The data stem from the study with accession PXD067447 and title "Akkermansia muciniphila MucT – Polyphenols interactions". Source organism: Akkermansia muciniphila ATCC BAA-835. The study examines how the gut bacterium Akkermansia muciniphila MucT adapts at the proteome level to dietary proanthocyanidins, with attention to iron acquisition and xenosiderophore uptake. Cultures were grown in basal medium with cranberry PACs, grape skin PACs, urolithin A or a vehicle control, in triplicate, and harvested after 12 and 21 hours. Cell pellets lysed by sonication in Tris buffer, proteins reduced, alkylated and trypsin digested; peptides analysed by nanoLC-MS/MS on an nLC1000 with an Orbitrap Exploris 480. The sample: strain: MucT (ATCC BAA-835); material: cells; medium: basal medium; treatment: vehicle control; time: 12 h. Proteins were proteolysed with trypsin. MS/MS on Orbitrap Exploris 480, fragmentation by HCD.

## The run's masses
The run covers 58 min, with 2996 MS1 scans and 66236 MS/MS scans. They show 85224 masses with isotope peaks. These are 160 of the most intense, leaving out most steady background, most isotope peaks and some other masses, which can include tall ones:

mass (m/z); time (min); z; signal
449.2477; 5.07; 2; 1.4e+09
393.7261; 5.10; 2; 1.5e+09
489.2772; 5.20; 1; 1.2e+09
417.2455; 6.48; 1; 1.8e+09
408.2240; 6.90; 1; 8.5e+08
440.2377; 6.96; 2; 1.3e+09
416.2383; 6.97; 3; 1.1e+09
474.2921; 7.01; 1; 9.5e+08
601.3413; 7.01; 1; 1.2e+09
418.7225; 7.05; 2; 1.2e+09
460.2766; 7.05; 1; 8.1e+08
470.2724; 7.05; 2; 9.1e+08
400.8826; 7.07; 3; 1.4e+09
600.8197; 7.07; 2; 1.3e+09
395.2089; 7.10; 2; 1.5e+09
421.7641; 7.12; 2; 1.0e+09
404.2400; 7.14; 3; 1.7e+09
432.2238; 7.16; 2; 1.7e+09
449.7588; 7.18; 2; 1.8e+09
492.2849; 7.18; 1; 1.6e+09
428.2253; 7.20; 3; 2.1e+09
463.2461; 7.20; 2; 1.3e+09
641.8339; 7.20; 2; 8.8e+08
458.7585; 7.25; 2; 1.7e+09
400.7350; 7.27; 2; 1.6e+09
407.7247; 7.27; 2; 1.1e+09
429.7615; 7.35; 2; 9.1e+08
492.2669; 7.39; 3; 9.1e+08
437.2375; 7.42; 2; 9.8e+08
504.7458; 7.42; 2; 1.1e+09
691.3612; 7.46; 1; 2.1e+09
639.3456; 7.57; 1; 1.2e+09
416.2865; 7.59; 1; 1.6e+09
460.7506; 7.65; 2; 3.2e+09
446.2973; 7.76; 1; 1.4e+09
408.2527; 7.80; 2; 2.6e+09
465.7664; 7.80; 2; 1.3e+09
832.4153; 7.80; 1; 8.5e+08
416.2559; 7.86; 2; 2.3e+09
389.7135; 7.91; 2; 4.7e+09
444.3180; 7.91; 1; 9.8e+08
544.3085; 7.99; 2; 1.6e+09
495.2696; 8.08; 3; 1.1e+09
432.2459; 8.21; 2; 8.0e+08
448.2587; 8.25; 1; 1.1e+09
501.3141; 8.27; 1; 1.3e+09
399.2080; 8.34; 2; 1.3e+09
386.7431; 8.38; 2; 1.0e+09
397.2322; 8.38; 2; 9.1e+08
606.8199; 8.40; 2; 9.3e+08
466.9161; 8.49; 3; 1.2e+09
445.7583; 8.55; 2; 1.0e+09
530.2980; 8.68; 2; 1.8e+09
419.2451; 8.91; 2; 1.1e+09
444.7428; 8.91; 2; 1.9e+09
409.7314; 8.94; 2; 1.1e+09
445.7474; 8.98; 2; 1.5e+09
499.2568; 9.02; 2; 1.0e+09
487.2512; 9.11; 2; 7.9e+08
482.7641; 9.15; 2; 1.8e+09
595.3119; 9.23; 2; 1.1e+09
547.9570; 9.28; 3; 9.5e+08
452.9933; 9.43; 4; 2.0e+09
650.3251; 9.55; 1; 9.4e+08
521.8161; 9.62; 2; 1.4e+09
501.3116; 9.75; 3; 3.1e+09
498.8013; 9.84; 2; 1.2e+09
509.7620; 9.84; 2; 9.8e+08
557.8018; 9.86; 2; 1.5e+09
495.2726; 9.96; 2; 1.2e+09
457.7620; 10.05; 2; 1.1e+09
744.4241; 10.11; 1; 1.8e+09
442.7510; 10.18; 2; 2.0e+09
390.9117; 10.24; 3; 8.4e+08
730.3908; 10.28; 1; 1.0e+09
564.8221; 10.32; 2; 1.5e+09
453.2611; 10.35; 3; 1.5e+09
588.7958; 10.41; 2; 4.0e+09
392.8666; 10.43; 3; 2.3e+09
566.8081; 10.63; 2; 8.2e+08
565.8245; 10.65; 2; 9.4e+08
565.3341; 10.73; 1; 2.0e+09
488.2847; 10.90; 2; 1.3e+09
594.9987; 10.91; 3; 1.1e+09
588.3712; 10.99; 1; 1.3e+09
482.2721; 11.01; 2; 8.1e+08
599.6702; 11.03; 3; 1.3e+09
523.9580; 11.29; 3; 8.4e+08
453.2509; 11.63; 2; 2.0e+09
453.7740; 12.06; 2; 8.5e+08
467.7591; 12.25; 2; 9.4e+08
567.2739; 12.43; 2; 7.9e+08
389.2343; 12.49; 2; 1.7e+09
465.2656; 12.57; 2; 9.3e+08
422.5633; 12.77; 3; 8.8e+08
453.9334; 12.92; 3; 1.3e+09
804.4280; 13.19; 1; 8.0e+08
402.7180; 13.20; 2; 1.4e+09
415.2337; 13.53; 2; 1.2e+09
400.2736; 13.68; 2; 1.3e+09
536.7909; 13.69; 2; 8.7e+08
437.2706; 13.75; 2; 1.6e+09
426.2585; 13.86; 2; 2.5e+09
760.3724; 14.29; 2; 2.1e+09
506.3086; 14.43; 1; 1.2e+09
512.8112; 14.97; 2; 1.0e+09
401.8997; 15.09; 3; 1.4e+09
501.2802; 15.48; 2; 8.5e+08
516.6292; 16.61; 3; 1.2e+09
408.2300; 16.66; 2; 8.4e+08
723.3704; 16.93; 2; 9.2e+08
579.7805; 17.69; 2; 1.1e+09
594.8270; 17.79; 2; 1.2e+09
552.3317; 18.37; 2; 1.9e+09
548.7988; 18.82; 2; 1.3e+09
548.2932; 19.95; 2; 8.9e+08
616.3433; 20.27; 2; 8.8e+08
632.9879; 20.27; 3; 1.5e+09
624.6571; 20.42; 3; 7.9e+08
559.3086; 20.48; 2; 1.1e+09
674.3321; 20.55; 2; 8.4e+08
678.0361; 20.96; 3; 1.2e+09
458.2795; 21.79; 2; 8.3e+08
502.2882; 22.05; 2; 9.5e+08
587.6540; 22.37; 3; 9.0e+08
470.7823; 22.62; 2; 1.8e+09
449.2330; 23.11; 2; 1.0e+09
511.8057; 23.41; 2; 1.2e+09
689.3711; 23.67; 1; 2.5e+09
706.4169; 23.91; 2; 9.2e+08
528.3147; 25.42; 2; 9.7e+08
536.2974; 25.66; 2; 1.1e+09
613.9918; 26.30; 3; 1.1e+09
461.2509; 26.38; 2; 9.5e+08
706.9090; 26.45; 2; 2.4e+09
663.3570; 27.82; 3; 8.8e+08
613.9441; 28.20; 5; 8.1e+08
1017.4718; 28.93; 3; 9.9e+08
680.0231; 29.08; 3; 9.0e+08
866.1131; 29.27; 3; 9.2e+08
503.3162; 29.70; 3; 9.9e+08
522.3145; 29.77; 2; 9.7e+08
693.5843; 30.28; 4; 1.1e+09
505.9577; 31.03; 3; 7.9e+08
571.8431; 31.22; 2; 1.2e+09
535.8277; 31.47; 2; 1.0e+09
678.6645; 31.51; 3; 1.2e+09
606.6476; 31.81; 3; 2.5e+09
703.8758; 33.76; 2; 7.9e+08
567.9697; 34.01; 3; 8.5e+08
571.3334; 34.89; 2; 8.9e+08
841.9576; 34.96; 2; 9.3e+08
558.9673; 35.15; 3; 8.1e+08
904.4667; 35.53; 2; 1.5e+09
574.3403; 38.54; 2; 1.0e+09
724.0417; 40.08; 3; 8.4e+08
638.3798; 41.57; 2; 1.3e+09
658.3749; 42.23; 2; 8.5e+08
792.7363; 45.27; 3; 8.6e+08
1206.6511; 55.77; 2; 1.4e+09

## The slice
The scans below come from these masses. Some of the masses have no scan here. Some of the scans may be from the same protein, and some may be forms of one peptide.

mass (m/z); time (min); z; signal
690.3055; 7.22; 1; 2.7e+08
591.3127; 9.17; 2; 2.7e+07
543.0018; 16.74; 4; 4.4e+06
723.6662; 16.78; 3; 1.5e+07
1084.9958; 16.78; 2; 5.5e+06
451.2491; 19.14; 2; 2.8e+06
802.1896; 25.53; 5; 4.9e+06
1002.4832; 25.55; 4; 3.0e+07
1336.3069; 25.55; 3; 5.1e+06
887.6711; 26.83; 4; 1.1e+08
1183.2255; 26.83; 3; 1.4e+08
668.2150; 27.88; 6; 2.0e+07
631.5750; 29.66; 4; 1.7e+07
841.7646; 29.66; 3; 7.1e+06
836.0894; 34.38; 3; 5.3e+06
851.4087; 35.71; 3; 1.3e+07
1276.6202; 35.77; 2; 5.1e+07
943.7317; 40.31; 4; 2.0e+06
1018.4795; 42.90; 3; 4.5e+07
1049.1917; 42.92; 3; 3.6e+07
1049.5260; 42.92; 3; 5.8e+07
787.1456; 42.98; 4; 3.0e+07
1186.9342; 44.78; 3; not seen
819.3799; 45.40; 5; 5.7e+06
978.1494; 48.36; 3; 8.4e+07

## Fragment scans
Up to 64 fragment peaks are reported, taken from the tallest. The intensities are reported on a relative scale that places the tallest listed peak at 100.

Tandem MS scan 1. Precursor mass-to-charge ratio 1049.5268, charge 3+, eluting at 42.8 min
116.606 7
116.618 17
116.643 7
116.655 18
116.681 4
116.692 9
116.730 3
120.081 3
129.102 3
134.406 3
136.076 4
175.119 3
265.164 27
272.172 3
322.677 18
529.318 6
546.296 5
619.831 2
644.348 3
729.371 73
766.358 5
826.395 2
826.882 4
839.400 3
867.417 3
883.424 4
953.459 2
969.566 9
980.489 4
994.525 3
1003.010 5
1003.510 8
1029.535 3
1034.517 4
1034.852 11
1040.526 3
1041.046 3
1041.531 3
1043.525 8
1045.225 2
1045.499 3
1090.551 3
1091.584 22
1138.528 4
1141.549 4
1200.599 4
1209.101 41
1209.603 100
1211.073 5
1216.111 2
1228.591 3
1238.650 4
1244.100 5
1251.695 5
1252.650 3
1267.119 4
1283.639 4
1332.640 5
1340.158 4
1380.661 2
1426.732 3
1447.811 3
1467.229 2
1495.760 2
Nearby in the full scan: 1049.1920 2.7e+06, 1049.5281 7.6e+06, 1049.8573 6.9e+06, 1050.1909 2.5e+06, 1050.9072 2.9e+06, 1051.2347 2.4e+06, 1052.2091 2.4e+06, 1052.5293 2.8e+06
Explained peaks: 136.076: Y immonium, 175.119: y1, 265.164: y4(2+), 272.172: y2, 322.677: y5(2+), 529.318: y4, 644.348: y5, 729.371: b7, 839.400: y7-NH3, 1003.010: y17(2+), 1003.510: y17(2+) 13C, 1043.525: p-NH3(3+), 1138.528: y10-NH3, 1141.549: b10, 1200.599: y20-NH3(2+), 1209.101: y20(2+), 1209.603: y20(2+) 13C, 1228.591: b11
Candidate: GRVGLMDPWESPYYIILNANPDDRTPR with an M+1 precursor
Estimated confidence: very likely, 85%
Alternative assignments: none of these (long shot, 15%)
From: Prepilin-type N-terminal cleavage/methylation domain-containing protein (Amuc_0745, B2UQ46)

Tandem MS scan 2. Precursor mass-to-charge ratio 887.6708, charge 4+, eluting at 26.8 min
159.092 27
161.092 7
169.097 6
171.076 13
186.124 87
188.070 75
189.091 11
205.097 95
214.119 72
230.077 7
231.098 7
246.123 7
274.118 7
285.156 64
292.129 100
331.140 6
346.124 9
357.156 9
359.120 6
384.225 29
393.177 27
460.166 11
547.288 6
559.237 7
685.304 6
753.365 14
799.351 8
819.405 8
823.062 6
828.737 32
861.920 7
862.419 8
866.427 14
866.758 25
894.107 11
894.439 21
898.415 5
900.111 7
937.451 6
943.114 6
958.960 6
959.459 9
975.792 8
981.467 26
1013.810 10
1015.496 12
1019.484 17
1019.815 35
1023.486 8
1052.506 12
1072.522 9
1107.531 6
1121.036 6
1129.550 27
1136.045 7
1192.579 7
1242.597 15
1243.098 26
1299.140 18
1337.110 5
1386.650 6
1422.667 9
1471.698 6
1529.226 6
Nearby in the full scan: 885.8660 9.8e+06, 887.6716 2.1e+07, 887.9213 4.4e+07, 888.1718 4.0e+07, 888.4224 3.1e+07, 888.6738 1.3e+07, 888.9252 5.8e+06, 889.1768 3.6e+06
Explained peaks: 159.092: W immonium, 186.124: a2, 205.097: y1, 214.119: b2, 230.077: int. DN, 231.098: int. TE, 274.118: y2-H2O, 285.156: b3, 292.129: y2, 346.124: int. TED, 359.120: int. EDN, 384.225: b4, 393.177: y3, 460.166: int. TEDN, 547.288: b5, 685.304: int. PELTED, 753.365: b22(3+), 828.737: b24(3+), 861.920: b17(2+), 862.419: b17(2+) 13C, 866.427: b25(3+), 866.758: b25(3+) 13C, 900.111: b26(3+), 943.114: b27(3+), 958.960: b19(2+), 959.459: b19(2+) 13C, 981.467: b28(3+), 1015.496: b20(2+), 1019.484: b29(3+), 1019.815: b29(3+) 13C, 1052.506: b30(3+), 1072.522: b21(2+), 1121.036: b22-NH3(2+), 1129.550: b22(2+), 1242.597: b24(2+), 1243.098: b24(2+) 13C, 1299.140: b25(2+), 1471.698: b28(2+)
Candidate: NVAVYSTGKDKQGSTADGHINNPELTEDNVTSW
Estimated confidence: near certain, 99%
From: Prepilin-type N-terminal cleavage/methylation domain-containing protein (Amuc_0745, B2UQ46)

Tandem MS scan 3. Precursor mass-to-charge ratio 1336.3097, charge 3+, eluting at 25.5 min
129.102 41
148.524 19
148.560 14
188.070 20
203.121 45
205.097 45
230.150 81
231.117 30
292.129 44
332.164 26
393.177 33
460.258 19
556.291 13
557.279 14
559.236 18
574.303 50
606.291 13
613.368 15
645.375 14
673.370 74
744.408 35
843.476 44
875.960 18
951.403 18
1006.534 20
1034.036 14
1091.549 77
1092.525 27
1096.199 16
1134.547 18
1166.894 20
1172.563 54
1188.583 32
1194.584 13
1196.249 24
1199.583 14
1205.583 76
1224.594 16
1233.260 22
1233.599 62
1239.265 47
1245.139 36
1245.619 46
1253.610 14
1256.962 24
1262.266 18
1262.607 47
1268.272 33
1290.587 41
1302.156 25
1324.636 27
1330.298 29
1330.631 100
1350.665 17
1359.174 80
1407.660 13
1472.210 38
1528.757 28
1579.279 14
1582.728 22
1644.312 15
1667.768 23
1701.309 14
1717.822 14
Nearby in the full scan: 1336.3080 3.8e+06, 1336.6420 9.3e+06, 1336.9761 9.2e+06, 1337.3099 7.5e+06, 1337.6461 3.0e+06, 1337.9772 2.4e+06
Compared with scan 2, the neutral mass is about 459.25 Da heavier. Shared peaks include that scan's y1, y2 and y3. Moved by the same mass, divided by the ion's charge: that scan's b2 to 673.370 (b6 here), b3 to 744.408 (b7 here), b4 to 843.476 (b8 here), b5 to 1006.534 (b9 here), b17(2+) to 1091.549 (b21(2+) here).
Explained peaks: 203.121: a2, 205.097: y1, 230.150: int. TK, 231.117: b2, 292.129: y2, 332.164: b3, 393.177: y3, 460.258: b4, 556.291: b5-H2O, 557.279: b5-NH3, 574.303: b5, 606.291: y5, 645.375: a6, 673.370: b6, 744.408: b7, 843.476: b8, 875.960: b16(2+), 951.403: y8, 1006.534: b9, 1034.036: b20(2+), 1091.549: b21(2+), 1188.583: b23(2+), 1245.139: b24(2+), 1290.587: y11, 1302.156: b25(2+), 1330.298: p-H2O(3+), 1330.631: p-NH3(3+), 1350.665: b26-NH3(2+), 1359.174: b26(2+), 1472.210: b28(2+), 1528.757: b29(2+), 1579.279: b30(2+), 1582.728: y29(2+), 1667.768: y31(2+), 1701.309: b32(2+)
Candidate: MVTKNVAVYSTGKDKQGSTADGHINNPELTEDNVTSW
Estimated confidence: near certain, 99%
From: Prepilin-type N-terminal cleavage/methylation domain-containing protein (Amuc_0745, B2UQ46)

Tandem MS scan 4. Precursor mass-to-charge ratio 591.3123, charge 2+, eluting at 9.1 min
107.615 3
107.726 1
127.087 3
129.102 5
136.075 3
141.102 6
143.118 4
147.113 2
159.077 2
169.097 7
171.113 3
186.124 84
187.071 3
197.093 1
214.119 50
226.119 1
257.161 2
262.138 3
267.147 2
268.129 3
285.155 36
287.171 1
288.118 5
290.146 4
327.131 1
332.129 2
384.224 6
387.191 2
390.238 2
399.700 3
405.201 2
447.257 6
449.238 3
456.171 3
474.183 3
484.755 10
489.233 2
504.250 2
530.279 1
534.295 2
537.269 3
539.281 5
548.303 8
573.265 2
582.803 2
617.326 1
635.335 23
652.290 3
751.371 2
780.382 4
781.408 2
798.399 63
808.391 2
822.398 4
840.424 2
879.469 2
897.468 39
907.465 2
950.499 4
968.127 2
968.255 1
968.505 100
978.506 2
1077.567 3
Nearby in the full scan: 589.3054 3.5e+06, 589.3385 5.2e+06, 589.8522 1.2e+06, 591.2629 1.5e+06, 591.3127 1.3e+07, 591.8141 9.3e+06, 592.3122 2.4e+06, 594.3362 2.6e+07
Against scan 2, the neutral mass is about 2366.04 Da lighter. Shared peaks include that scan's b2, b3 and b4.
Explained peaks: 129.102: y1-H2O, 136.075: Y immonium, 143.118: int. VA-CO, 147.113: y1, 159.077: int. TG, 171.113: int. VA, 186.124: a2, 197.093: b2-NH3, 214.119: b2, 257.161: a3, 262.138: y2, 267.147: b3-H2O, 268.129: b3-NH3, 285.155: b3, 287.171: int. TGK, 384.224: b4, 390.238: y3, 399.700: y7(2+), 447.257: y4, 449.238: y8(2+), 484.755: y9(2+), 534.295: y10(2+), 548.303: y5, 582.803: p-NH3(2+), 617.326: y6-H2O, 635.335: y6, 780.382: y7-H2O, 798.399: y7, 897.468: y8, 950.499: y9-H2O, 968.505: y9
Candidate: NVAVYSTGKDK
Estimated confidence: near certain, 99%
From: Prepilin-type N-terminal cleavage/methylation domain-containing protein (Amuc_0745, B2UQ46)

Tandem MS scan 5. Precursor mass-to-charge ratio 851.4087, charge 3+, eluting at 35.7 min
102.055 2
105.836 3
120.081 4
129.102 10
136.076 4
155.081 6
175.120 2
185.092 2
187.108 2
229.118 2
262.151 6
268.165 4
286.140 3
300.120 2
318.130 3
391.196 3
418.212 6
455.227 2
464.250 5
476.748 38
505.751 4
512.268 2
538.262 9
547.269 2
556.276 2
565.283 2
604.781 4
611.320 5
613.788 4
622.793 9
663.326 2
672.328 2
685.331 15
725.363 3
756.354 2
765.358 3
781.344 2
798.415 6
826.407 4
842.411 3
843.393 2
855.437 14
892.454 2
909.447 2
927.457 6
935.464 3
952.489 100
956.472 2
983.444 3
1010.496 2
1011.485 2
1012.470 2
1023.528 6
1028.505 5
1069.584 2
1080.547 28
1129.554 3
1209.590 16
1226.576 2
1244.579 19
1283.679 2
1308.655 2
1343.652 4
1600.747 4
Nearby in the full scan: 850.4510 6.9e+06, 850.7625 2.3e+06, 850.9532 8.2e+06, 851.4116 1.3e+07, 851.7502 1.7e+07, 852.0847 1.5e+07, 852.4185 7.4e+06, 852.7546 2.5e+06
Explained peaks: 102.055: E immonium, 120.081: F immonium, 136.076: Y immonium, 155.081: int. PG, 175.120: y1, 229.118: int. VE, 262.151: y2, 268.165: int. PGL, 286.140: int. VEG, 300.120: int. TTD-H2O, 318.130: int. TTD, 391.196: y3, 455.227: b8-H2O(2+), 464.250: b4, 476.748: y8(2+), 505.751: b9-H2O(2+), 512.268: y9(2+), 538.262: y4, 556.276: b10-H2O(2+), 565.283: b10(2+), 611.320: b5, 613.788: b11-H2O(2+), 622.793: b11(2+), 663.326: b12-H2O(2+), 672.328: b12(2+), 685.331: y5, 725.363: b6, 756.354: b14-H2O(2+), 765.358: b14(2+), 798.415: y6, 826.407: b7, 855.437: y7, 909.447: b8-H2O, 927.457: b8, 935.464: y8-NH3, 952.489: y8, 1010.496: b9-H2O, 1011.485: b9-NH3, 1023.528: y9, 1028.505: b9, 1080.547: y10, 1129.554: b10, 1209.590: y11, 1226.576: b11-H2O, 1244.579: b11, 1308.655: y12, 1343.652: b12, 1600.747: b15
Candidate: KTAYFNTTTTDVEGAPGLFFESR
Estimated confidence: very likely, 90%
From: Prepilin-type N-terminal cleavage/methylation domain-containing protein (Amuc_0745, B2UQ46)

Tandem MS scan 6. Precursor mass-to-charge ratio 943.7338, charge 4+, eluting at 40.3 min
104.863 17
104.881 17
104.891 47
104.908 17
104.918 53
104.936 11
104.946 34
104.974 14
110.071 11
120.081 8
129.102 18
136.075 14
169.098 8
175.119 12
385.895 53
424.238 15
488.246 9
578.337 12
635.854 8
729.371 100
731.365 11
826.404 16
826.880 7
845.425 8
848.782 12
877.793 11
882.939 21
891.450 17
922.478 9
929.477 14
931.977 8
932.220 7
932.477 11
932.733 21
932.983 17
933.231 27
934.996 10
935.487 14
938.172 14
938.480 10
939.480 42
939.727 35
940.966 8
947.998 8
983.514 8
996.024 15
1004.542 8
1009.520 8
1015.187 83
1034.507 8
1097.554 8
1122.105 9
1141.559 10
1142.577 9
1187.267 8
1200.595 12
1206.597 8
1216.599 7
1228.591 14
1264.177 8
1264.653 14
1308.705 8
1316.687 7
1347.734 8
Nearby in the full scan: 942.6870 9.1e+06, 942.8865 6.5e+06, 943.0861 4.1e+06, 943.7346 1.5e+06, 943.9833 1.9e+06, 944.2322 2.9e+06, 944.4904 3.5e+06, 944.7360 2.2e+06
Explained peaks: 136.075: Y immonium, 175.119: y1, 385.895: y10(3+), 424.238: y11(3+), 578.337: y10(2+), 635.854: y11(2+), 729.371: b7, 848.782: y22(3+), 877.793: y23(3+), 882.939: b15(2+), 891.450: y16(2+), 929.477: y32(4+), 939.480: b16(2+), 947.998: y17(2+), 996.024: b17(2+), 1004.542: y18(2+), 1015.187: y26(3+), 1141.559: b10, 1228.591: b11, 1264.177: y22-NH3(2+)
Candidate: GRVGLMDPWESPYYIILNANPDDRTPRVQVGSR
Estimated confidence: very likely, 90%
From: Prepilin-type N-terminal cleavage/methylation domain-containing protein (Amuc_0745, B2UQ46)

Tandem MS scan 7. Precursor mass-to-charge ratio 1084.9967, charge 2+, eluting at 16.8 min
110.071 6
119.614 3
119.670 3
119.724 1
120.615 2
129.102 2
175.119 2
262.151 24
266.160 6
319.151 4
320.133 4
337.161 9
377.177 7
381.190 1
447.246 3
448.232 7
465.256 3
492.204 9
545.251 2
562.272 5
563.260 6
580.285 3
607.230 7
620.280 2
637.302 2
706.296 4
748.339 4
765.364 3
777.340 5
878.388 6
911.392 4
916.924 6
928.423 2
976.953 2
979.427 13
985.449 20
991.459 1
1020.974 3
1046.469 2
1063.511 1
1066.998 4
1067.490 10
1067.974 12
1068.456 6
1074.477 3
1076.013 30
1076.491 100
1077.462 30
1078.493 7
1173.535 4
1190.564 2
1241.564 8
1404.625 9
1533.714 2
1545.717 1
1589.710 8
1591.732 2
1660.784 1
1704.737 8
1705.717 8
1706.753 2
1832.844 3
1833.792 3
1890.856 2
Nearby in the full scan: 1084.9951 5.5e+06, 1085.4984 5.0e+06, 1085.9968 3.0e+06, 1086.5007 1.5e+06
Explained peaks: 110.071: H immonium, 175.119: y1, 262.151: y2, 266.160: int. HK, 319.151: b3-H2O, 320.133: b3-NH3, 337.161: b3, 377.177: y3, 381.190: int. HKD, 447.246: b4-H2O, 448.232: b4-NH3, 465.256: b4, 492.204: y4, 562.272: b5-H2O, 563.260: b5-NH3, 580.285: b5, 607.230: y5, 620.280: b6-NH3, 637.302: b6, 706.296: y6, 748.339: b7-NH3, 765.364: b7, 777.340: y7, 878.388: y8, 911.392: b8-NH3, 916.924: y16(2+), 928.423: b8, 979.427: y9, 985.449: y17(2+), 1020.974: y18(2+), 1074.477: b9-NH3, 1076.491: p-NH3(2+), 1078.493: y10, 1173.535: b10-NH3, 1190.564: b10, 1241.564: y11, 1404.625: y12, 1545.717: b14-NH3, 1589.710: y14, 1704.737: y15, 1832.844: y16
Candidate: QAHKDGQYYVTTAVDDDSR
Estimated confidence: near certain, 99%
From: Prepilin-type N-terminal cleavage/methylation domain-containing protein (Amuc_0745, B2UQ46)

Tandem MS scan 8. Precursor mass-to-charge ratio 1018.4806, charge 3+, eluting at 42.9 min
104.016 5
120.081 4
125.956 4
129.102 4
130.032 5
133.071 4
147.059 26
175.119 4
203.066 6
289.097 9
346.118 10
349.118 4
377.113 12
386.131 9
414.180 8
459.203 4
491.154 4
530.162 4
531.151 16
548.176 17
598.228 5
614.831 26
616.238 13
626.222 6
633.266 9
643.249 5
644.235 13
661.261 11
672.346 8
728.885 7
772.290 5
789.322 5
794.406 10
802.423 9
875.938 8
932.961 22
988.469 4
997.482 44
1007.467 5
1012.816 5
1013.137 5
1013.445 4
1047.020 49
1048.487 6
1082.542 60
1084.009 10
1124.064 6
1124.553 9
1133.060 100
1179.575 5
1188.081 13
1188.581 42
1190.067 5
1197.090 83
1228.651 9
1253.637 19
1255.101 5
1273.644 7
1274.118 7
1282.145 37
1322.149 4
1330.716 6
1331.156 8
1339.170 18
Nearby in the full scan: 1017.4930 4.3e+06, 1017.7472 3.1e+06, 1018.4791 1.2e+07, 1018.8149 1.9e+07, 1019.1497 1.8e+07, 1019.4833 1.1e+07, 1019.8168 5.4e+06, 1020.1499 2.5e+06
Explained peaks: 175.119: y1, 203.066: b2, 289.097: int. C[Propionamide]N, 346.118: int. C[Propionamide]NG, 349.118: a3, 377.113: b3, 459.203: int. C[Propionamide]NGL, 491.154: b4, 530.162: b5-H2O, 531.151: b5-NH3, 548.176: b5, 614.831: y11(2+), 633.266: a6, 643.249: b6-H2O, 644.235: b6-NH3, 661.261: b6, 672.346: y12(2+), 728.885: y13(2+), 772.290: b7-NH3, 789.322: b7, 794.406: y14(2+), 802.423: y7, 875.938: y15(2+), 932.961: y16(2+), 988.469: y17-H2O(2+), 997.482: y17(2+), 1047.020: y18(2+), 1082.542: y19(2+), 1124.064: y20-H2O(2+), 1124.553: y20-NH3(2+), 1133.060: y20(2+), 1188.081: y21-H2O(2+), 1188.581: y21-NH3(2+), 1197.090: y21(2+), 1228.651: y11, 1253.637: y22(2+), 1282.145: y23(2+), 1339.170: y24(2+)
Candidate: SDC[Propionamide]NGLQTAVENYMLDNGRVPVAWSSR
Estimated confidence: very likely, 90%
From: Prepilin-type N-terminal cleavage/methylation domain-containing protein (Amuc_0745, B2UQ46)

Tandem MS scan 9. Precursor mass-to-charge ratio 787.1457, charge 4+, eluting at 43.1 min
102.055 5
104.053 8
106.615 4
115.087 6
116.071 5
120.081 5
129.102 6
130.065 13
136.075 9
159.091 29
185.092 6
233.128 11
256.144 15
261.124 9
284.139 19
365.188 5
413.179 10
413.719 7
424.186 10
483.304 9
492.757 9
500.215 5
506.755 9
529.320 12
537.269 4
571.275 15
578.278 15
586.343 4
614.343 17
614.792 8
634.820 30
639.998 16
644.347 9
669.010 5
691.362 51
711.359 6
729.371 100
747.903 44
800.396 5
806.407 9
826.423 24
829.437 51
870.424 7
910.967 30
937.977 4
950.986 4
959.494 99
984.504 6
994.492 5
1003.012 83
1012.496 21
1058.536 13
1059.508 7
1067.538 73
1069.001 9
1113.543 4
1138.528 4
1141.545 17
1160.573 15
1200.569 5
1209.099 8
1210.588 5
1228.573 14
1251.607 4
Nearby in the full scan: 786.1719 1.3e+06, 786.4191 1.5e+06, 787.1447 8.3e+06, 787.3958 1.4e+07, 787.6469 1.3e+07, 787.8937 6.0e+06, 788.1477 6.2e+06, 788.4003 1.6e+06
Relative to scan 6, this peptide measures about 626.35 Da lighter. Recurring here: that scan's b7, b10 and b11. Moved by the same mass, divided by the ion's charge: that scan's y16(2+) to 578.278 (y10(2+) here), y17(2+) to 634.820 (y11(2+) here), y18(2+) to 691.362 (y12(2+) here), y22(3+) to 639.998 (y16(3+) here), y23(3+) to 669.010 (y17(3+) here).
Explained peaks: 102.055: E immonium, 104.053: M immonium, 136.075: Y immonium, 159.091: W immonium, 185.092: int. SP, 233.128: int. PY-CO, 256.144: int. PW-CO, 261.124: int. PY, 284.139: int. PW, 365.188: b7(2+), 413.179: int. PWE, 413.719: b8(2+), 424.186: int. PYY, 483.304: b5, 500.215: int. PWES, 506.755: b9(2+), 529.320: y4, 537.269: int. PYYI, 571.275: b10(2+), 578.278: y10(2+), 614.343: b6, 614.792: b11(2+), 634.820: y11(2+), 639.998: y16(3+), 644.347: y5, 669.010: y17(3+), 691.362: y12(2+), 711.359: b7-H2O, 729.371: b7, 747.903: y13(2+), 806.407: y20(3+), 826.423: b8, 829.437: y14(2+), 910.967: y15(2+), 950.986: y16-NH3(2+), 959.494: y16(2+), 984.504: a9, 994.492: b9-H2O, 1003.012: y17(2+), 1012.496: b9, 1067.538: y18(2+), 1113.543: a10, 1138.528: y10-NH3, 1141.545: b10, 1160.573: y19(2+), 1209.099: y20(2+), 1228.573: b11, 1251.607: b22(2+)
Candidate: GRVGLMDPWESPYYIILNANPDDRTPR
Estimated confidence: near certain, 99%
From: Prepilin-type N-terminal cleavage/methylation domain-containing protein (Amuc_0745, B2UQ46)

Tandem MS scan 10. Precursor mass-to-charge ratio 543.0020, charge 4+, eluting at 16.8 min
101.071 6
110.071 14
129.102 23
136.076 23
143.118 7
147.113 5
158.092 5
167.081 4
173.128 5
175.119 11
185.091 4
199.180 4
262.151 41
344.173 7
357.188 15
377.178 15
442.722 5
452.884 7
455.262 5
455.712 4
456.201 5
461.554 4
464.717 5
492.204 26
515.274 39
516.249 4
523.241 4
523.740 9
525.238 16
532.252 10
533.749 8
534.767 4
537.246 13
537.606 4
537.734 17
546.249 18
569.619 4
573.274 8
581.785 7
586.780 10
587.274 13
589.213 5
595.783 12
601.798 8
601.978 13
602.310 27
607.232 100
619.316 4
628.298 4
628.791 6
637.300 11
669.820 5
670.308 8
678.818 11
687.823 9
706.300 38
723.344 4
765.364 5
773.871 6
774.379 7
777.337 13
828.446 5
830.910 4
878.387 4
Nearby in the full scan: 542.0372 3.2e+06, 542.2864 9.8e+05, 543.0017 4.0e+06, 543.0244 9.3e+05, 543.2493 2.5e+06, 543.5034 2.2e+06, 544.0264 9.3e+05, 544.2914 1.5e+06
Same neutral mass as scan 7, in a different charge state and at about the same time. Shared peaks include that scan's y1, y2, y3, y4, y5, y6, y7 and y8.
Explained peaks: 101.071: a1, 110.071: H immonium, 136.076: Y immonium, 158.092: y1-NH3, 175.119: y1, 262.151: y2, 377.178: y3, 455.712: b8-H2O(2+), 456.201: b8-NH3(2+), 464.717: b8(2+), 492.204: y4, 537.246: b9-H2O(2+), 537.734: b9-NH3(2+), 546.249: b9(2+), 586.780: b10-H2O(2+), 587.274: b10-NH3(2+), 595.783: b10(2+), 607.232: y5, 637.300: b6, 687.823: b12-H2O(2+), 706.300: y6, 723.344: b13-H2O(2+), 765.364: b7, 777.337: y7, 878.387: y8
Candidate: QAHKDGQYYVTTAVDDDSR
Estimated confidence: near certain, 99%
From: Prepilin-type N-terminal cleavage/methylation domain-containing protein (Amuc_0745, B2UQ46)

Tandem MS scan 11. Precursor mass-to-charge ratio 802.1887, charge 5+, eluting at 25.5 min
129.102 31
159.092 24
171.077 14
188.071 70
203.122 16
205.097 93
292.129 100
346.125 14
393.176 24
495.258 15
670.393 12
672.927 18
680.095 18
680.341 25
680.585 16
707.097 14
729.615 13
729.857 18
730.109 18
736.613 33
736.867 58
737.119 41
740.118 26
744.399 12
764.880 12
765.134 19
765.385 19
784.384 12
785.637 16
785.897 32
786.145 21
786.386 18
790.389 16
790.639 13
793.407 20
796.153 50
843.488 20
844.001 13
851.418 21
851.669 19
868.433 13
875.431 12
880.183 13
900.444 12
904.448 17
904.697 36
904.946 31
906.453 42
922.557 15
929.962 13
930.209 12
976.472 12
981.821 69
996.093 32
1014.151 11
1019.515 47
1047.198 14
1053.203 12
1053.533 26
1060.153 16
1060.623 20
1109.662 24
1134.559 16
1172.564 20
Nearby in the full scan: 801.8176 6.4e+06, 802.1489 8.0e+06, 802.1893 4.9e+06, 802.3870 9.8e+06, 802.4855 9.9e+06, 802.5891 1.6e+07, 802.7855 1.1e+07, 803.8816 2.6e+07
Same neutral mass as scan 3, in a different charge state and at about the same time. Recurring here: scan 3's b7, b8, y1, y2 and y3.
Explained peaks: 159.092: W immonium, 203.122: a2, 205.097: y1, 292.129: y2, 346.125: int. TED, 393.176: y3, 495.258: b9-NH3(2+), 744.399: b7, 843.488: b8, 868.433: b25(3+), 906.453: b26(3+), 981.821: b28(3+), 1019.515: b29(3+), 1053.203: b30(3+), 1053.533: b30(3+) 13C, 1134.559: b32(3+), 1172.564: b33(3+)
Candidate: MVTKNVAVYSTGKDKQGSTADGHINNPELTEDNVTSW
Estimated confidence: very likely, 90%
From: Prepilin-type N-terminal cleavage/methylation domain-containing protein (Amuc_0745, B2UQ46)

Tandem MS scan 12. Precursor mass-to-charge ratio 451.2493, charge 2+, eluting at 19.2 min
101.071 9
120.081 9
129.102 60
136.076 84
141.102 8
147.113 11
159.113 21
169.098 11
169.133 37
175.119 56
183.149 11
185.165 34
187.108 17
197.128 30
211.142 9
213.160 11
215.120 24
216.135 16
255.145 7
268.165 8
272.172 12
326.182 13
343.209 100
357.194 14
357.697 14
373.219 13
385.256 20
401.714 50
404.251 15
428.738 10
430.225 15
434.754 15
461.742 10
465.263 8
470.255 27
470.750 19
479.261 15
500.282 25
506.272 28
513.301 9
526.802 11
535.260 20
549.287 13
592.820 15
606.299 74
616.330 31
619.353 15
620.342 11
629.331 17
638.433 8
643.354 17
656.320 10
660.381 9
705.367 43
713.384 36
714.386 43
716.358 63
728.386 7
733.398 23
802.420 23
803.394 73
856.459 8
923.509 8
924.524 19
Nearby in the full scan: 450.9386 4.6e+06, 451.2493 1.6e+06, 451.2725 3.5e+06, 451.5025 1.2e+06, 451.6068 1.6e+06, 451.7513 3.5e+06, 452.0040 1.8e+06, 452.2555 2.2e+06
Explained peaks: 169.133: a2, 175.119: y1, 197.128: b2, 268.165: int. PVA, 357.194: int. VAW, 401.714: y7(2+), 535.260: y4, 606.299: y5, 705.367: y6, 802.420: y7
Candidate: VPVAWSSR
Estimated confidence: near certain, 99%
From: Prepilin-type N-terminal cleavage/methylation domain-containing protein (Amuc_0745, B2UQ46)

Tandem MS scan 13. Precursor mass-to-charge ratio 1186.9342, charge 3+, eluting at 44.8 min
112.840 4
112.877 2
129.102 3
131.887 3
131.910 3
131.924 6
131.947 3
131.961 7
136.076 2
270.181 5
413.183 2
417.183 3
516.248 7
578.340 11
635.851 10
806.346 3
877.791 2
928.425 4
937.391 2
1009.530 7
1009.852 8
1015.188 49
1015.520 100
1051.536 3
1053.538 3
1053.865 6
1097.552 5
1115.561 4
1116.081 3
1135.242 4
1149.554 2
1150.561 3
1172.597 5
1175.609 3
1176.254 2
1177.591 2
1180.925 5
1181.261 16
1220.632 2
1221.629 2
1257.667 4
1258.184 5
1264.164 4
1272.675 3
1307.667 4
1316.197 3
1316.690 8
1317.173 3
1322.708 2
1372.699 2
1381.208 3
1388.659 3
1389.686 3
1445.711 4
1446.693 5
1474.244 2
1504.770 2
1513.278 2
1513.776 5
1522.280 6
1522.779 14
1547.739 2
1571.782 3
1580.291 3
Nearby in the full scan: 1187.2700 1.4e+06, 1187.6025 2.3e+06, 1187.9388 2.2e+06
Against scan 6, this peptide measures about 213.13 Da lighter. The peaks in common include scan 6's y10(2+) and y11(2+). Moved by the same mass: that scan's b7 to 516.248 (b5 here), b10 to 928.425 (b8 here).
Explained peaks: 129.102: a2, 136.076: Y immonium, 270.181: b3, 413.183: int. PWE, 417.183: int. GLMD, 516.248: b5, 578.340: y10(2+), 635.851: y11(2+), 928.425: b8, 1180.925: p-H2O(3+), 1181.261: p-NH3(3+), 1264.164: y22-NH3(2+), 1272.675: y22(2+), 1307.667: y23-NH3(2+), 1316.197: y23(2+), 1316.690: y23(2+) 13C, 1513.278: y26-H2O(2+), 1513.776: y26-NH3(2+), 1522.280: y26(2+), 1522.779: y26(2+) 13C
Candidate: VGLMDPWESPYYIILNANPDDRTPRVQVGSR
Estimated confidence: toss-up, 60%
Alternative assignments: none of these (toss-up, 40%)
From: Prepilin-type N-terminal cleavage/methylation domain-containing protein (Amuc_0745, B2UQ46), if the peptide is right

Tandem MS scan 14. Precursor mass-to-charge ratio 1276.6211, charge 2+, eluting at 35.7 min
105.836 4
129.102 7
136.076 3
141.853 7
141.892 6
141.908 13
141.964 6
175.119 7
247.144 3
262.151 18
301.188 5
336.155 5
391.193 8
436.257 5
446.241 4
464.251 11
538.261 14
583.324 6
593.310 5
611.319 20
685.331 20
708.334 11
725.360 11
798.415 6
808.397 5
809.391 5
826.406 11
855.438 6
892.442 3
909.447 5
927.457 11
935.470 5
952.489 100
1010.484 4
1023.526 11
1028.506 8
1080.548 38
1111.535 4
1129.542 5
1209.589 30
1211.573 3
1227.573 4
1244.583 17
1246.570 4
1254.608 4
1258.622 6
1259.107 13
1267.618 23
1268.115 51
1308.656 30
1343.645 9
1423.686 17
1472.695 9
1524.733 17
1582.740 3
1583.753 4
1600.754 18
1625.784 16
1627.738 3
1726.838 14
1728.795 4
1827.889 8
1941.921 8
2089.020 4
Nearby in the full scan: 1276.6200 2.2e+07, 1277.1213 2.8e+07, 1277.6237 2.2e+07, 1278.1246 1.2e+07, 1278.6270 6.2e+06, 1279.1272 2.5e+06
Same neutral mass as scan 5, at another charge and at about the same time. The peaks in common include that scan's y5, y6, y7, y8, y9, y10, y11 and y12.
Explained peaks: 136.076: Y immonium, 175.119: y1, 262.151: y2, 301.188: b3, 336.155: int. TAY, 391.193: y3, 436.257: a4, 446.241: b4-H2O, 464.251: b4, 538.261: y4, 583.324: a5, 593.310: b5-H2O, 611.319: b5, 685.331: y5, 708.334: b6-NH3, 725.360: b6, 798.415: y6, 808.397: b7-H2O, 809.391: b7-NH3, 826.406: b7, 855.438: y7, 909.447: b8-H2O, 927.457: b8, 935.470: y8-NH3, 952.489: y8, 1023.526: y9, 1028.506: b9, 1080.548: y10, 1111.535: b10-H2O, 1209.589: y11, 1244.583: b11, 1267.618: p-H2O(2+), 1268.115: p-NH3(2+), 1308.656: y12, 1343.645: b12, 1423.686: y13, 1472.695: b13, 1524.733: y14, 1582.740: b15-H2O, 1583.753: b15-H2O 13C, 1600.754: b15, 1625.784: y15, 1726.838: y16, 1827.889: y17, 1941.921: y18
Candidate: KTAYFNTTTTDVEGAPGLFFESR
Estimated confidence: near certain, 99%
From: Prepilin-type N-terminal cleavage/methylation domain-containing protein (Amuc_0745, B2UQ46)

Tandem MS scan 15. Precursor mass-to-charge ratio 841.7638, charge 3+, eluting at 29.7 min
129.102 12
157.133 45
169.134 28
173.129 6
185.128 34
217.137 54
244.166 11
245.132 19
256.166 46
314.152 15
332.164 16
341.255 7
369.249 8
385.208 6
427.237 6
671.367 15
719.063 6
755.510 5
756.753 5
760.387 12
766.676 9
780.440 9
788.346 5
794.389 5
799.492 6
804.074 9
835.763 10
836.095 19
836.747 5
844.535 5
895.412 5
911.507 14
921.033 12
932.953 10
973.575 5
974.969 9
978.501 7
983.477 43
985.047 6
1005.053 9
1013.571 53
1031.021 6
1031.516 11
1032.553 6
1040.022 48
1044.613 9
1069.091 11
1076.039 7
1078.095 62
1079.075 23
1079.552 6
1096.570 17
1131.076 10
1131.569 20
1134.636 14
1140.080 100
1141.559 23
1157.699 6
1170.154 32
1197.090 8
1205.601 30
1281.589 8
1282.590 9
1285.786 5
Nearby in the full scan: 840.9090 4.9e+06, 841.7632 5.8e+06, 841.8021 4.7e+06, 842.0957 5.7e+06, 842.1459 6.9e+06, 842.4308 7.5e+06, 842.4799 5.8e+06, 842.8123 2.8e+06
Explained peaks: 129.102: y1-H2O, 217.137: a2, 244.166: y2, 245.132: b2, 314.152: b3-H2O, 332.164: b3, 427.237: b4-H2O, 671.367: y11(2+), 760.387: y19(3+), 835.763: p-H2O(3+), 836.095: p-H2O(3+) 13C, 932.953: y15(2+), 974.969: y16-NH3(2+), 983.477: y16(2+), 1031.021: y17-H2O(2+), 1031.516: y17-H2O(2+) 13C, 1040.022: y17(2+), 1096.570: y18(2+), 1131.076: y19-H2O(2+), 1131.569: y19-H2O(2+) 13C, 1140.080: y19(2+), 1197.090: y20-NH3(2+), 1205.601: y20(2+)
Candidate: IMSILTNYMDRADEDRKLNPK
Estimated confidence: very likely, 90%
From: Prepilin-type N-terminal cleavage/methylation domain-containing protein (Amuc_0745, B2UQ46)
Probable second peptide in the scan: AIAIEGQNEAQIKIAESAAKLQVK [z=3] - 185.128: b2, 256.166: b3, 369.249: b4, 973.575: y9, 1044.613: y10, 1285.786: y12

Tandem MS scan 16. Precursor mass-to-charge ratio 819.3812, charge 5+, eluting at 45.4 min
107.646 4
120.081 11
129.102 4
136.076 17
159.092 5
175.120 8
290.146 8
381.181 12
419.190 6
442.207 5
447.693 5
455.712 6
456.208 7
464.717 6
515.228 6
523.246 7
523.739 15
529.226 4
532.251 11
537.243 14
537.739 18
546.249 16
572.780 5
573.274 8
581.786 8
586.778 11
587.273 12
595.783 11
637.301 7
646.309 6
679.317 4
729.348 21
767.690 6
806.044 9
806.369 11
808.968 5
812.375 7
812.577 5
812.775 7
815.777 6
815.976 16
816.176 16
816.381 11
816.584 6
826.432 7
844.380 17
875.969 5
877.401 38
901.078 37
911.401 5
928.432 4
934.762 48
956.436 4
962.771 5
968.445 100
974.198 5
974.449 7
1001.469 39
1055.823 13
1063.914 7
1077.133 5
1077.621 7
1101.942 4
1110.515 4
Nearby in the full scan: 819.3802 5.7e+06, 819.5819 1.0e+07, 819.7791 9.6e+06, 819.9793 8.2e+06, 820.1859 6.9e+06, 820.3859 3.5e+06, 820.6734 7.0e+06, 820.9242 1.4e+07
Against scan 10, this peptide measures about 1923.89 Da heavier. Recurring here: that scan's b6, b8(2+), b9(2+), b10(2+) and y1.
Explained peaks: 136.076: Y immonium, 175.120: y1, 290.146: y2, 381.181: y6(2+), 419.190: y3, 455.712: b8-H2O(2+), 456.208: b8-NH3(2+), 464.717: b8(2+), 537.243: b9-H2O(2+), 537.739: b9-NH3(2+), 546.249: b9(2+), 586.778: b10-H2O(2+), 587.273: b10-NH3(2+), 595.783: b10(2+), 637.301: b6, 646.309: b11(2+), 729.348: y18(3+), 767.690: y19(3+), 806.044: y20(3+), 806.369: y13(2+), 815.777: p-H2O(5+), 815.976: p-NH3(5+), 816.176: p-NH3(5+) 13C, 816.381: p-NH3(5+) 13C2, 816.584: p-NH3(5+) 13C3, 844.380: y21(3+), 877.401: y22(3+), 901.078: y23(3+), 911.401: b8-NH3, 928.432: b8, 934.762: y24(3+), 968.445: y25(3+), 1001.469: y26(3+), 1055.823: y27(3+)
Candidate: QAHKDGQYYVTTAVDDDSRIMSILTNYMDRADEDR
Estimated confidence: very likely, 90%
From: Prepilin-type N-terminal cleavage/methylation domain-containing protein (Amuc_0745, B2UQ46)

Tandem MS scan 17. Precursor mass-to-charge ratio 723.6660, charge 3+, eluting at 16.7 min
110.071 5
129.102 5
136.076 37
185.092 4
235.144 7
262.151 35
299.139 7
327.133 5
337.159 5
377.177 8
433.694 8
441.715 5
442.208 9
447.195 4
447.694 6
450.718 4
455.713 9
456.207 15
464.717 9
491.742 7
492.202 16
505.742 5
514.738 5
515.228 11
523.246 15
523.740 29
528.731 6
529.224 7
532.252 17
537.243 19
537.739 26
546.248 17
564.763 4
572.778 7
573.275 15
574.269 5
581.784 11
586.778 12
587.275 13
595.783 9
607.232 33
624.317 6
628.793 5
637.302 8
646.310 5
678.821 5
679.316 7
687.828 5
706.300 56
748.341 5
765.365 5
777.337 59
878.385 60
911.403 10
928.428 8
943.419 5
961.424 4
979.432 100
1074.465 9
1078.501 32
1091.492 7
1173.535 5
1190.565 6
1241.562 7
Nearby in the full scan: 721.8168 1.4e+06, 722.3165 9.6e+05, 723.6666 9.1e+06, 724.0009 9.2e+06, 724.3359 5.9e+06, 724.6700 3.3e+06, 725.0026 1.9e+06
Same neutral mass as scan 7, at another charge and at about the same time. Recurring here: scan 7's y4, y5, y6, y7, y8, y9, y10 and y11.
Explained peaks: 110.071: H immonium, 136.076: Y immonium, 262.151: y2, 299.139: int. YY-CO, 327.133: int. YY, 337.159: b3, 377.177: y3, 455.713: b8-H2O(2+), 456.207: b8-NH3(2+), 464.717: b8(2+), 492.202: y4, 537.243: b9-H2O(2+), 537.739: b9-NH3(2+), 546.248: b9(2+), 586.778: b10-H2O(2+), 587.275: b10-NH3(2+), 595.783: b10(2+), 607.232: y5, 637.302: b6, 646.310: b11(2+), 687.828: b12-H2O(2+), 706.300: y6, 748.341: b7-NH3, 765.365: b7, 777.337: y7, 878.385: y8, 911.403: b8-NH3, 928.428: b8, 961.424: y9-H2O, 979.432: y9, 1074.465: b9-NH3, 1078.501: y10, 1091.492: b9, 1173.535: b10-NH3, 1190.565: b10, 1241.562: y11
Candidate: QAHKDGQYYVTTAVDDDSR
Estimated confidence: near certain, 99%
From: Prepilin-type N-terminal cleavage/methylation domain-containing protein (Amuc_0745, B2UQ46)

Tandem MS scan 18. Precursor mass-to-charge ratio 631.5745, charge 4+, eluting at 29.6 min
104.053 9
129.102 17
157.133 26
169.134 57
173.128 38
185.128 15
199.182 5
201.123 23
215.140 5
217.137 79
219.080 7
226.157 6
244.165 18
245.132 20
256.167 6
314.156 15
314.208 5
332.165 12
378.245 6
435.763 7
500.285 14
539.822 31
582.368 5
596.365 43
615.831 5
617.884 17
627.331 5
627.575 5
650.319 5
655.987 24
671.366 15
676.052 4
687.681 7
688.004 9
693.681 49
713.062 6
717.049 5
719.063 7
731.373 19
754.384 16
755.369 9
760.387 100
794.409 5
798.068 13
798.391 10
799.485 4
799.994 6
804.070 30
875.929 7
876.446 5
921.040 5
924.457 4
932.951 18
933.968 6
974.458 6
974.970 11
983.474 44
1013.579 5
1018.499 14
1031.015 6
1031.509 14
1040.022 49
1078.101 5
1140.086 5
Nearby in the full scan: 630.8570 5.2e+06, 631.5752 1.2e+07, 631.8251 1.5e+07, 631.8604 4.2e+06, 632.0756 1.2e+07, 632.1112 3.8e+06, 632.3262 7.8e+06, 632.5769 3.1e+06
Same neutral mass as scan 15, in a different charge state and at about the same time. Recurring here: that scan's b3, y2, y11(2+), y15(2+), y16(2+), y17(2+), y19(2+) and y19(3+).
Explained peaks: 104.053: M immonium, 129.102: y1-H2O, 173.128: int. SI-CO, 201.123: int. SI, 215.140: int. LT, 217.137: a2, 219.080: int. MS, 226.157: y2-H2O, 244.165: y2, 245.132: b2, 314.156: b3-H2O, 314.208: int. SIL, 332.165: b3, 378.245: y6(2+), 435.763: y7(2+), 500.285: y8(2+), 582.368: y5-NH3, 655.987: y16(3+), 671.366: y11(2+), 693.681: y17(3+), 731.373: y18(3+), 760.387: y19(3+), 794.409: y13(2+), 804.070: y20(3+), 875.929: y14(2+), 932.951: y15(2+), 974.458: y16-H2O(2+), 974.970: y16-NH3(2+), 983.474: y16(2+), 1018.499: b17-NH3(2+), 1031.015: y17-H2O(2+), 1031.509: y17-NH3(2+), 1040.022: y17(2+), 1140.086: y19(2+)
Candidate: IMSILTNYMDRADEDRKLNPK
Estimated confidence: near certain, 99%
From: Prepilin-type N-terminal cleavage/methylation domain-containing protein (Amuc_0745, B2UQ46)

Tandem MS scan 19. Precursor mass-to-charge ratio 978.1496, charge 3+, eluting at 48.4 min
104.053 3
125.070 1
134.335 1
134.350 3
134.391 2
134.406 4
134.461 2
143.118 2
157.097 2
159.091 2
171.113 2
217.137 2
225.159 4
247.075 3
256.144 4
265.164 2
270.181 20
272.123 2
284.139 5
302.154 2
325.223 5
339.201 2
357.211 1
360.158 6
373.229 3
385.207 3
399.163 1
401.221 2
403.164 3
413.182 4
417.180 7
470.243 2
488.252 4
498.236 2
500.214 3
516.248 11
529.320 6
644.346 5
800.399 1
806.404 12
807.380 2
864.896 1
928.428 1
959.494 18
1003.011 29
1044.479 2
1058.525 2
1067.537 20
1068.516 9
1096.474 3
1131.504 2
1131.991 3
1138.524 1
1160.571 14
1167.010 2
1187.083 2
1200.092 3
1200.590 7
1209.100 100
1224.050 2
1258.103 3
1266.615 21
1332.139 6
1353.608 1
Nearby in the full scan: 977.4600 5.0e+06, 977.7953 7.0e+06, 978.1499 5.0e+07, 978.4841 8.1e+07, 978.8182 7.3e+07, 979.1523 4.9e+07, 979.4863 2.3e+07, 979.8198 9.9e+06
Against scan 9, the neutral mass is about 213.13 Da lighter. The peaks in common include scan 9's y4, y5, y16(2+), y17(2+), y18(2+), y19(2+) and y20(2+). Shifted by that mass: scan 9's b5 to 270.181 (b3 here), b6 to 401.221 (b4 here), b7 to 516.248 (b5 here), b10 to 928.428 (b8 here).
Explained peaks: 104.053: M immonium, 143.118: int. GL-CO, 157.097: b2, 159.091: W immonium, 171.113: int. GL, 247.075: int. MD, 256.144: int. PW-CO, 265.164: y4(2+), 270.181: b3, 284.139: int. PW, 302.154: int. GLM, 360.158: int. LMD, 373.229: a4, 399.163: int. DPW, 401.221: b4, 403.164: int. WES, 413.182: int. PWE, 417.180: int. GLMD, 488.252: a5, 498.236: b5-H2O, 500.214: int. PWES, 516.248: b5, 529.320: y4, 644.346: y5, 928.428: b8, 959.494: y16(2+), 1003.011: y17(2+), 1058.525: y18-H2O(2+), 1067.537: y18(2+), 1138.524: y10-NH3, 1160.571: y19(2+), 1200.092: y20-H2O(2+), 1200.590: y20-NH3(2+), 1209.100: y20(2+), 1258.103: y21-NH3(2+), 1266.615: y21(2+), 1332.139: y22(2+)
Candidate: VGLMDPWESPYYIILNANPDDRTPR
Estimated confidence: very likely, 90%
From: Prepilin-type N-terminal cleavage/methylation domain-containing protein (Amuc_0745, B2UQ46)

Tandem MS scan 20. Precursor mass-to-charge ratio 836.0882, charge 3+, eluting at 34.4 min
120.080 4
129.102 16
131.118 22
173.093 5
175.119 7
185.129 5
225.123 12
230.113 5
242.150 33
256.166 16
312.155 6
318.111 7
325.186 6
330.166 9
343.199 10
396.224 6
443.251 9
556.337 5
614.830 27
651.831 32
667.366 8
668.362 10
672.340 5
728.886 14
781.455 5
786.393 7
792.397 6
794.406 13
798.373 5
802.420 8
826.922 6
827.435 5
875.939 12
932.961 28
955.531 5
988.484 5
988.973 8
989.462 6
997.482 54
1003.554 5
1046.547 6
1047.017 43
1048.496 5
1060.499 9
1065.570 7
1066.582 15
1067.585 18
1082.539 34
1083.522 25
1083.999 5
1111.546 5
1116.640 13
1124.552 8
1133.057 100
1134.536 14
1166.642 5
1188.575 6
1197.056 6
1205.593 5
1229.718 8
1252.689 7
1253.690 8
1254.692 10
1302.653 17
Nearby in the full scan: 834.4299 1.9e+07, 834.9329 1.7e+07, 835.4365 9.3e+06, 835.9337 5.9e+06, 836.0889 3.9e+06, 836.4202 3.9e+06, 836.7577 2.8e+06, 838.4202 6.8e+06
Compared with scan 8, this peptide measures about 547.18 Da lighter. The peaks in common include that scan's y13(2+), y14(2+), y15(2+), y16(2+), y17(2+), y18(2+), y19(2+) and y20(2+). Shifted by that mass: that scan's b7 to 242.150 (b2 here).
Explained peaks: 173.093: int. TA, 175.119: y1, 225.123: b2-NH3, 230.113: int. QT, 242.150: b2, 325.186: b3-H2O, 343.199: b3, 396.224: b4-H2O, 614.830: y11(2+), 672.340: y12(2+), 728.886: y13(2+), 794.406: y14(2+), 802.420: y7, 875.939: y15(2+), 932.961: y16(2+), 988.484: y17-H2O(2+), 988.973: y17-NH3(2+), 997.482: y17(2+), 1047.017: y18(2+), 1082.539: y19(2+), 1124.552: y20-NH3(2+), 1133.057: y20(2+), 1188.575: y21-NH3(2+)
Candidate: LQTAVENYMLDNGRVPVAWSSR
Estimated confidence: near certain, 99%
From: Prepilin-type N-terminal cleavage/methylation domain-containing protein (Amuc_0745, B2UQ46)

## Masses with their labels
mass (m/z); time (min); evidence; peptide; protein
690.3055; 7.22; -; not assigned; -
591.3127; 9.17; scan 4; NVAVYSTGKDK; Prepilin-type N-terminal cleavage/methylation domain-containing protein (B2UQ46)
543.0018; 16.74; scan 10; QAHKDGQYYVTTAVDDDSR; Prepilin-type N-terminal cleavage/methylation domain-containing protein (B2UQ46)
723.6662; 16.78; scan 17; QAHKDGQYYVTTAVDDDSR; Prepilin-type N-terminal cleavage/methylation domain-containing protein (B2UQ46)
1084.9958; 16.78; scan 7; QAHKDGQYYVTTAVDDDSR; Prepilin-type N-terminal cleavage/methylation domain-containing protein (B2UQ46)
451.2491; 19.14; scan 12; VPVAWSSR; Prepilin-type N-terminal cleavage/methylation domain-containing protein (B2UQ46)
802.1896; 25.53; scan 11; MVTKNVAVYSTGKDKQGSTADGHINNPELTEDNVTSW; Prepilin-type N-terminal cleavage/methylation domain-containing protein (B2UQ46)
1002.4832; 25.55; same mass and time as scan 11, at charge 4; MVTKNVAVYSTGKDKQGSTADGHINNPELTEDNVTSW; Prepilin-type N-terminal cleavage/methylation domain-containing protein (B2UQ46)
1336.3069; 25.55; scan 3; MVTKNVAVYSTGKDKQGSTADGHINNPELTEDNVTSW; Prepilin-type N-terminal cleavage/methylation domain-containing protein (B2UQ46)
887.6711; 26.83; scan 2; NVAVYSTGKDKQGSTADGHINNPELTEDNVTSW; Prepilin-type N-terminal cleavage/methylation domain-containing protein (B2UQ46)
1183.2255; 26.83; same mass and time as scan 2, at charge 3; NVAVYSTGKDKQGSTADGHINNPELTEDNVTSW; Prepilin-type N-terminal cleavage/methylation domain-containing protein (B2UQ46)
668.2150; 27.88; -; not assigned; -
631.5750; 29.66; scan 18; IMSILTNYMDRADEDRKLNPK; Prepilin-type N-terminal cleavage/methylation domain-containing protein (B2UQ46)
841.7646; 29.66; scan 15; IMSILTNYMDRADEDRKLNPK; Prepilin-type N-terminal cleavage/methylation domain-containing protein (B2UQ46)
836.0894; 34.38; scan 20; LQTAVENYMLDNGRVPVAWSSR; Prepilin-type N-terminal cleavage/methylation domain-containing protein (B2UQ46)
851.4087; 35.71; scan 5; KTAYFNTTTTDVEGAPGLFFESR; Prepilin-type N-terminal cleavage/methylation domain-containing protein (B2UQ46)
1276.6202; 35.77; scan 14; KTAYFNTTTTDVEGAPGLFFESR; Prepilin-type N-terminal cleavage/methylation domain-containing protein (B2UQ46)
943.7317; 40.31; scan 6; GRVGLMDPWESPYYIILNANPDDRTPRVQVGSR; Prepilin-type N-terminal cleavage/methylation domain-containing protein (B2UQ46)
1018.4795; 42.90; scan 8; SDC[Propionamide]NGLQTAVENYMLDNGRVPVAWSSR; Prepilin-type N-terminal cleavage/methylation domain-containing protein (B2UQ46)
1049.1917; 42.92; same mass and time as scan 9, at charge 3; GRVGLMDPWESPYYIILNANPDDRTPR; Prepilin-type N-terminal cleavage/methylation domain-containing protein (B2UQ46)
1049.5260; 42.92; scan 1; GRVGLMDPWESPYYIILNANPDDRTPR with an M+1 precursor; Prepilin-type N-terminal cleavage/methylation domain-containing protein (B2UQ46)
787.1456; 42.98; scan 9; GRVGLMDPWESPYYIILNANPDDRTPR; Prepilin-type N-terminal cleavage/methylation domain-containing protein (B2UQ46)
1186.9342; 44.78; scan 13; VGLMDPWESPYYIILNANPDDRTPRVQVGSR (uncertain); Prepilin-type N-terminal cleavage/methylation domain-containing protein (B2UQ46), if the peptide is right
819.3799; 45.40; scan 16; QAHKDGQYYVTTAVDDDSRIMSILTNYMDRADEDR; Prepilin-type N-terminal cleavage/methylation domain-containing protein (B2UQ46)
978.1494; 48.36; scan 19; VGLMDPWESPYYIILNANPDDRTPR; Prepilin-type N-terminal cleavage/methylation domain-containing protein (B2UQ46)

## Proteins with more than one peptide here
- Scans 1, 2, 3, 4, 5, 6, 7, 8, 9, 10, 11, 12, 14, 15, 16, 17, 18, 19 and 20: 13 peptides of Prepilin-type N-terminal cleavage/methylation domain-containing protein (Amuc_0745, B2UQ46). These scans cover residues 50-76 and 81-213 of its 213 residues. Scan 13 may belong here too.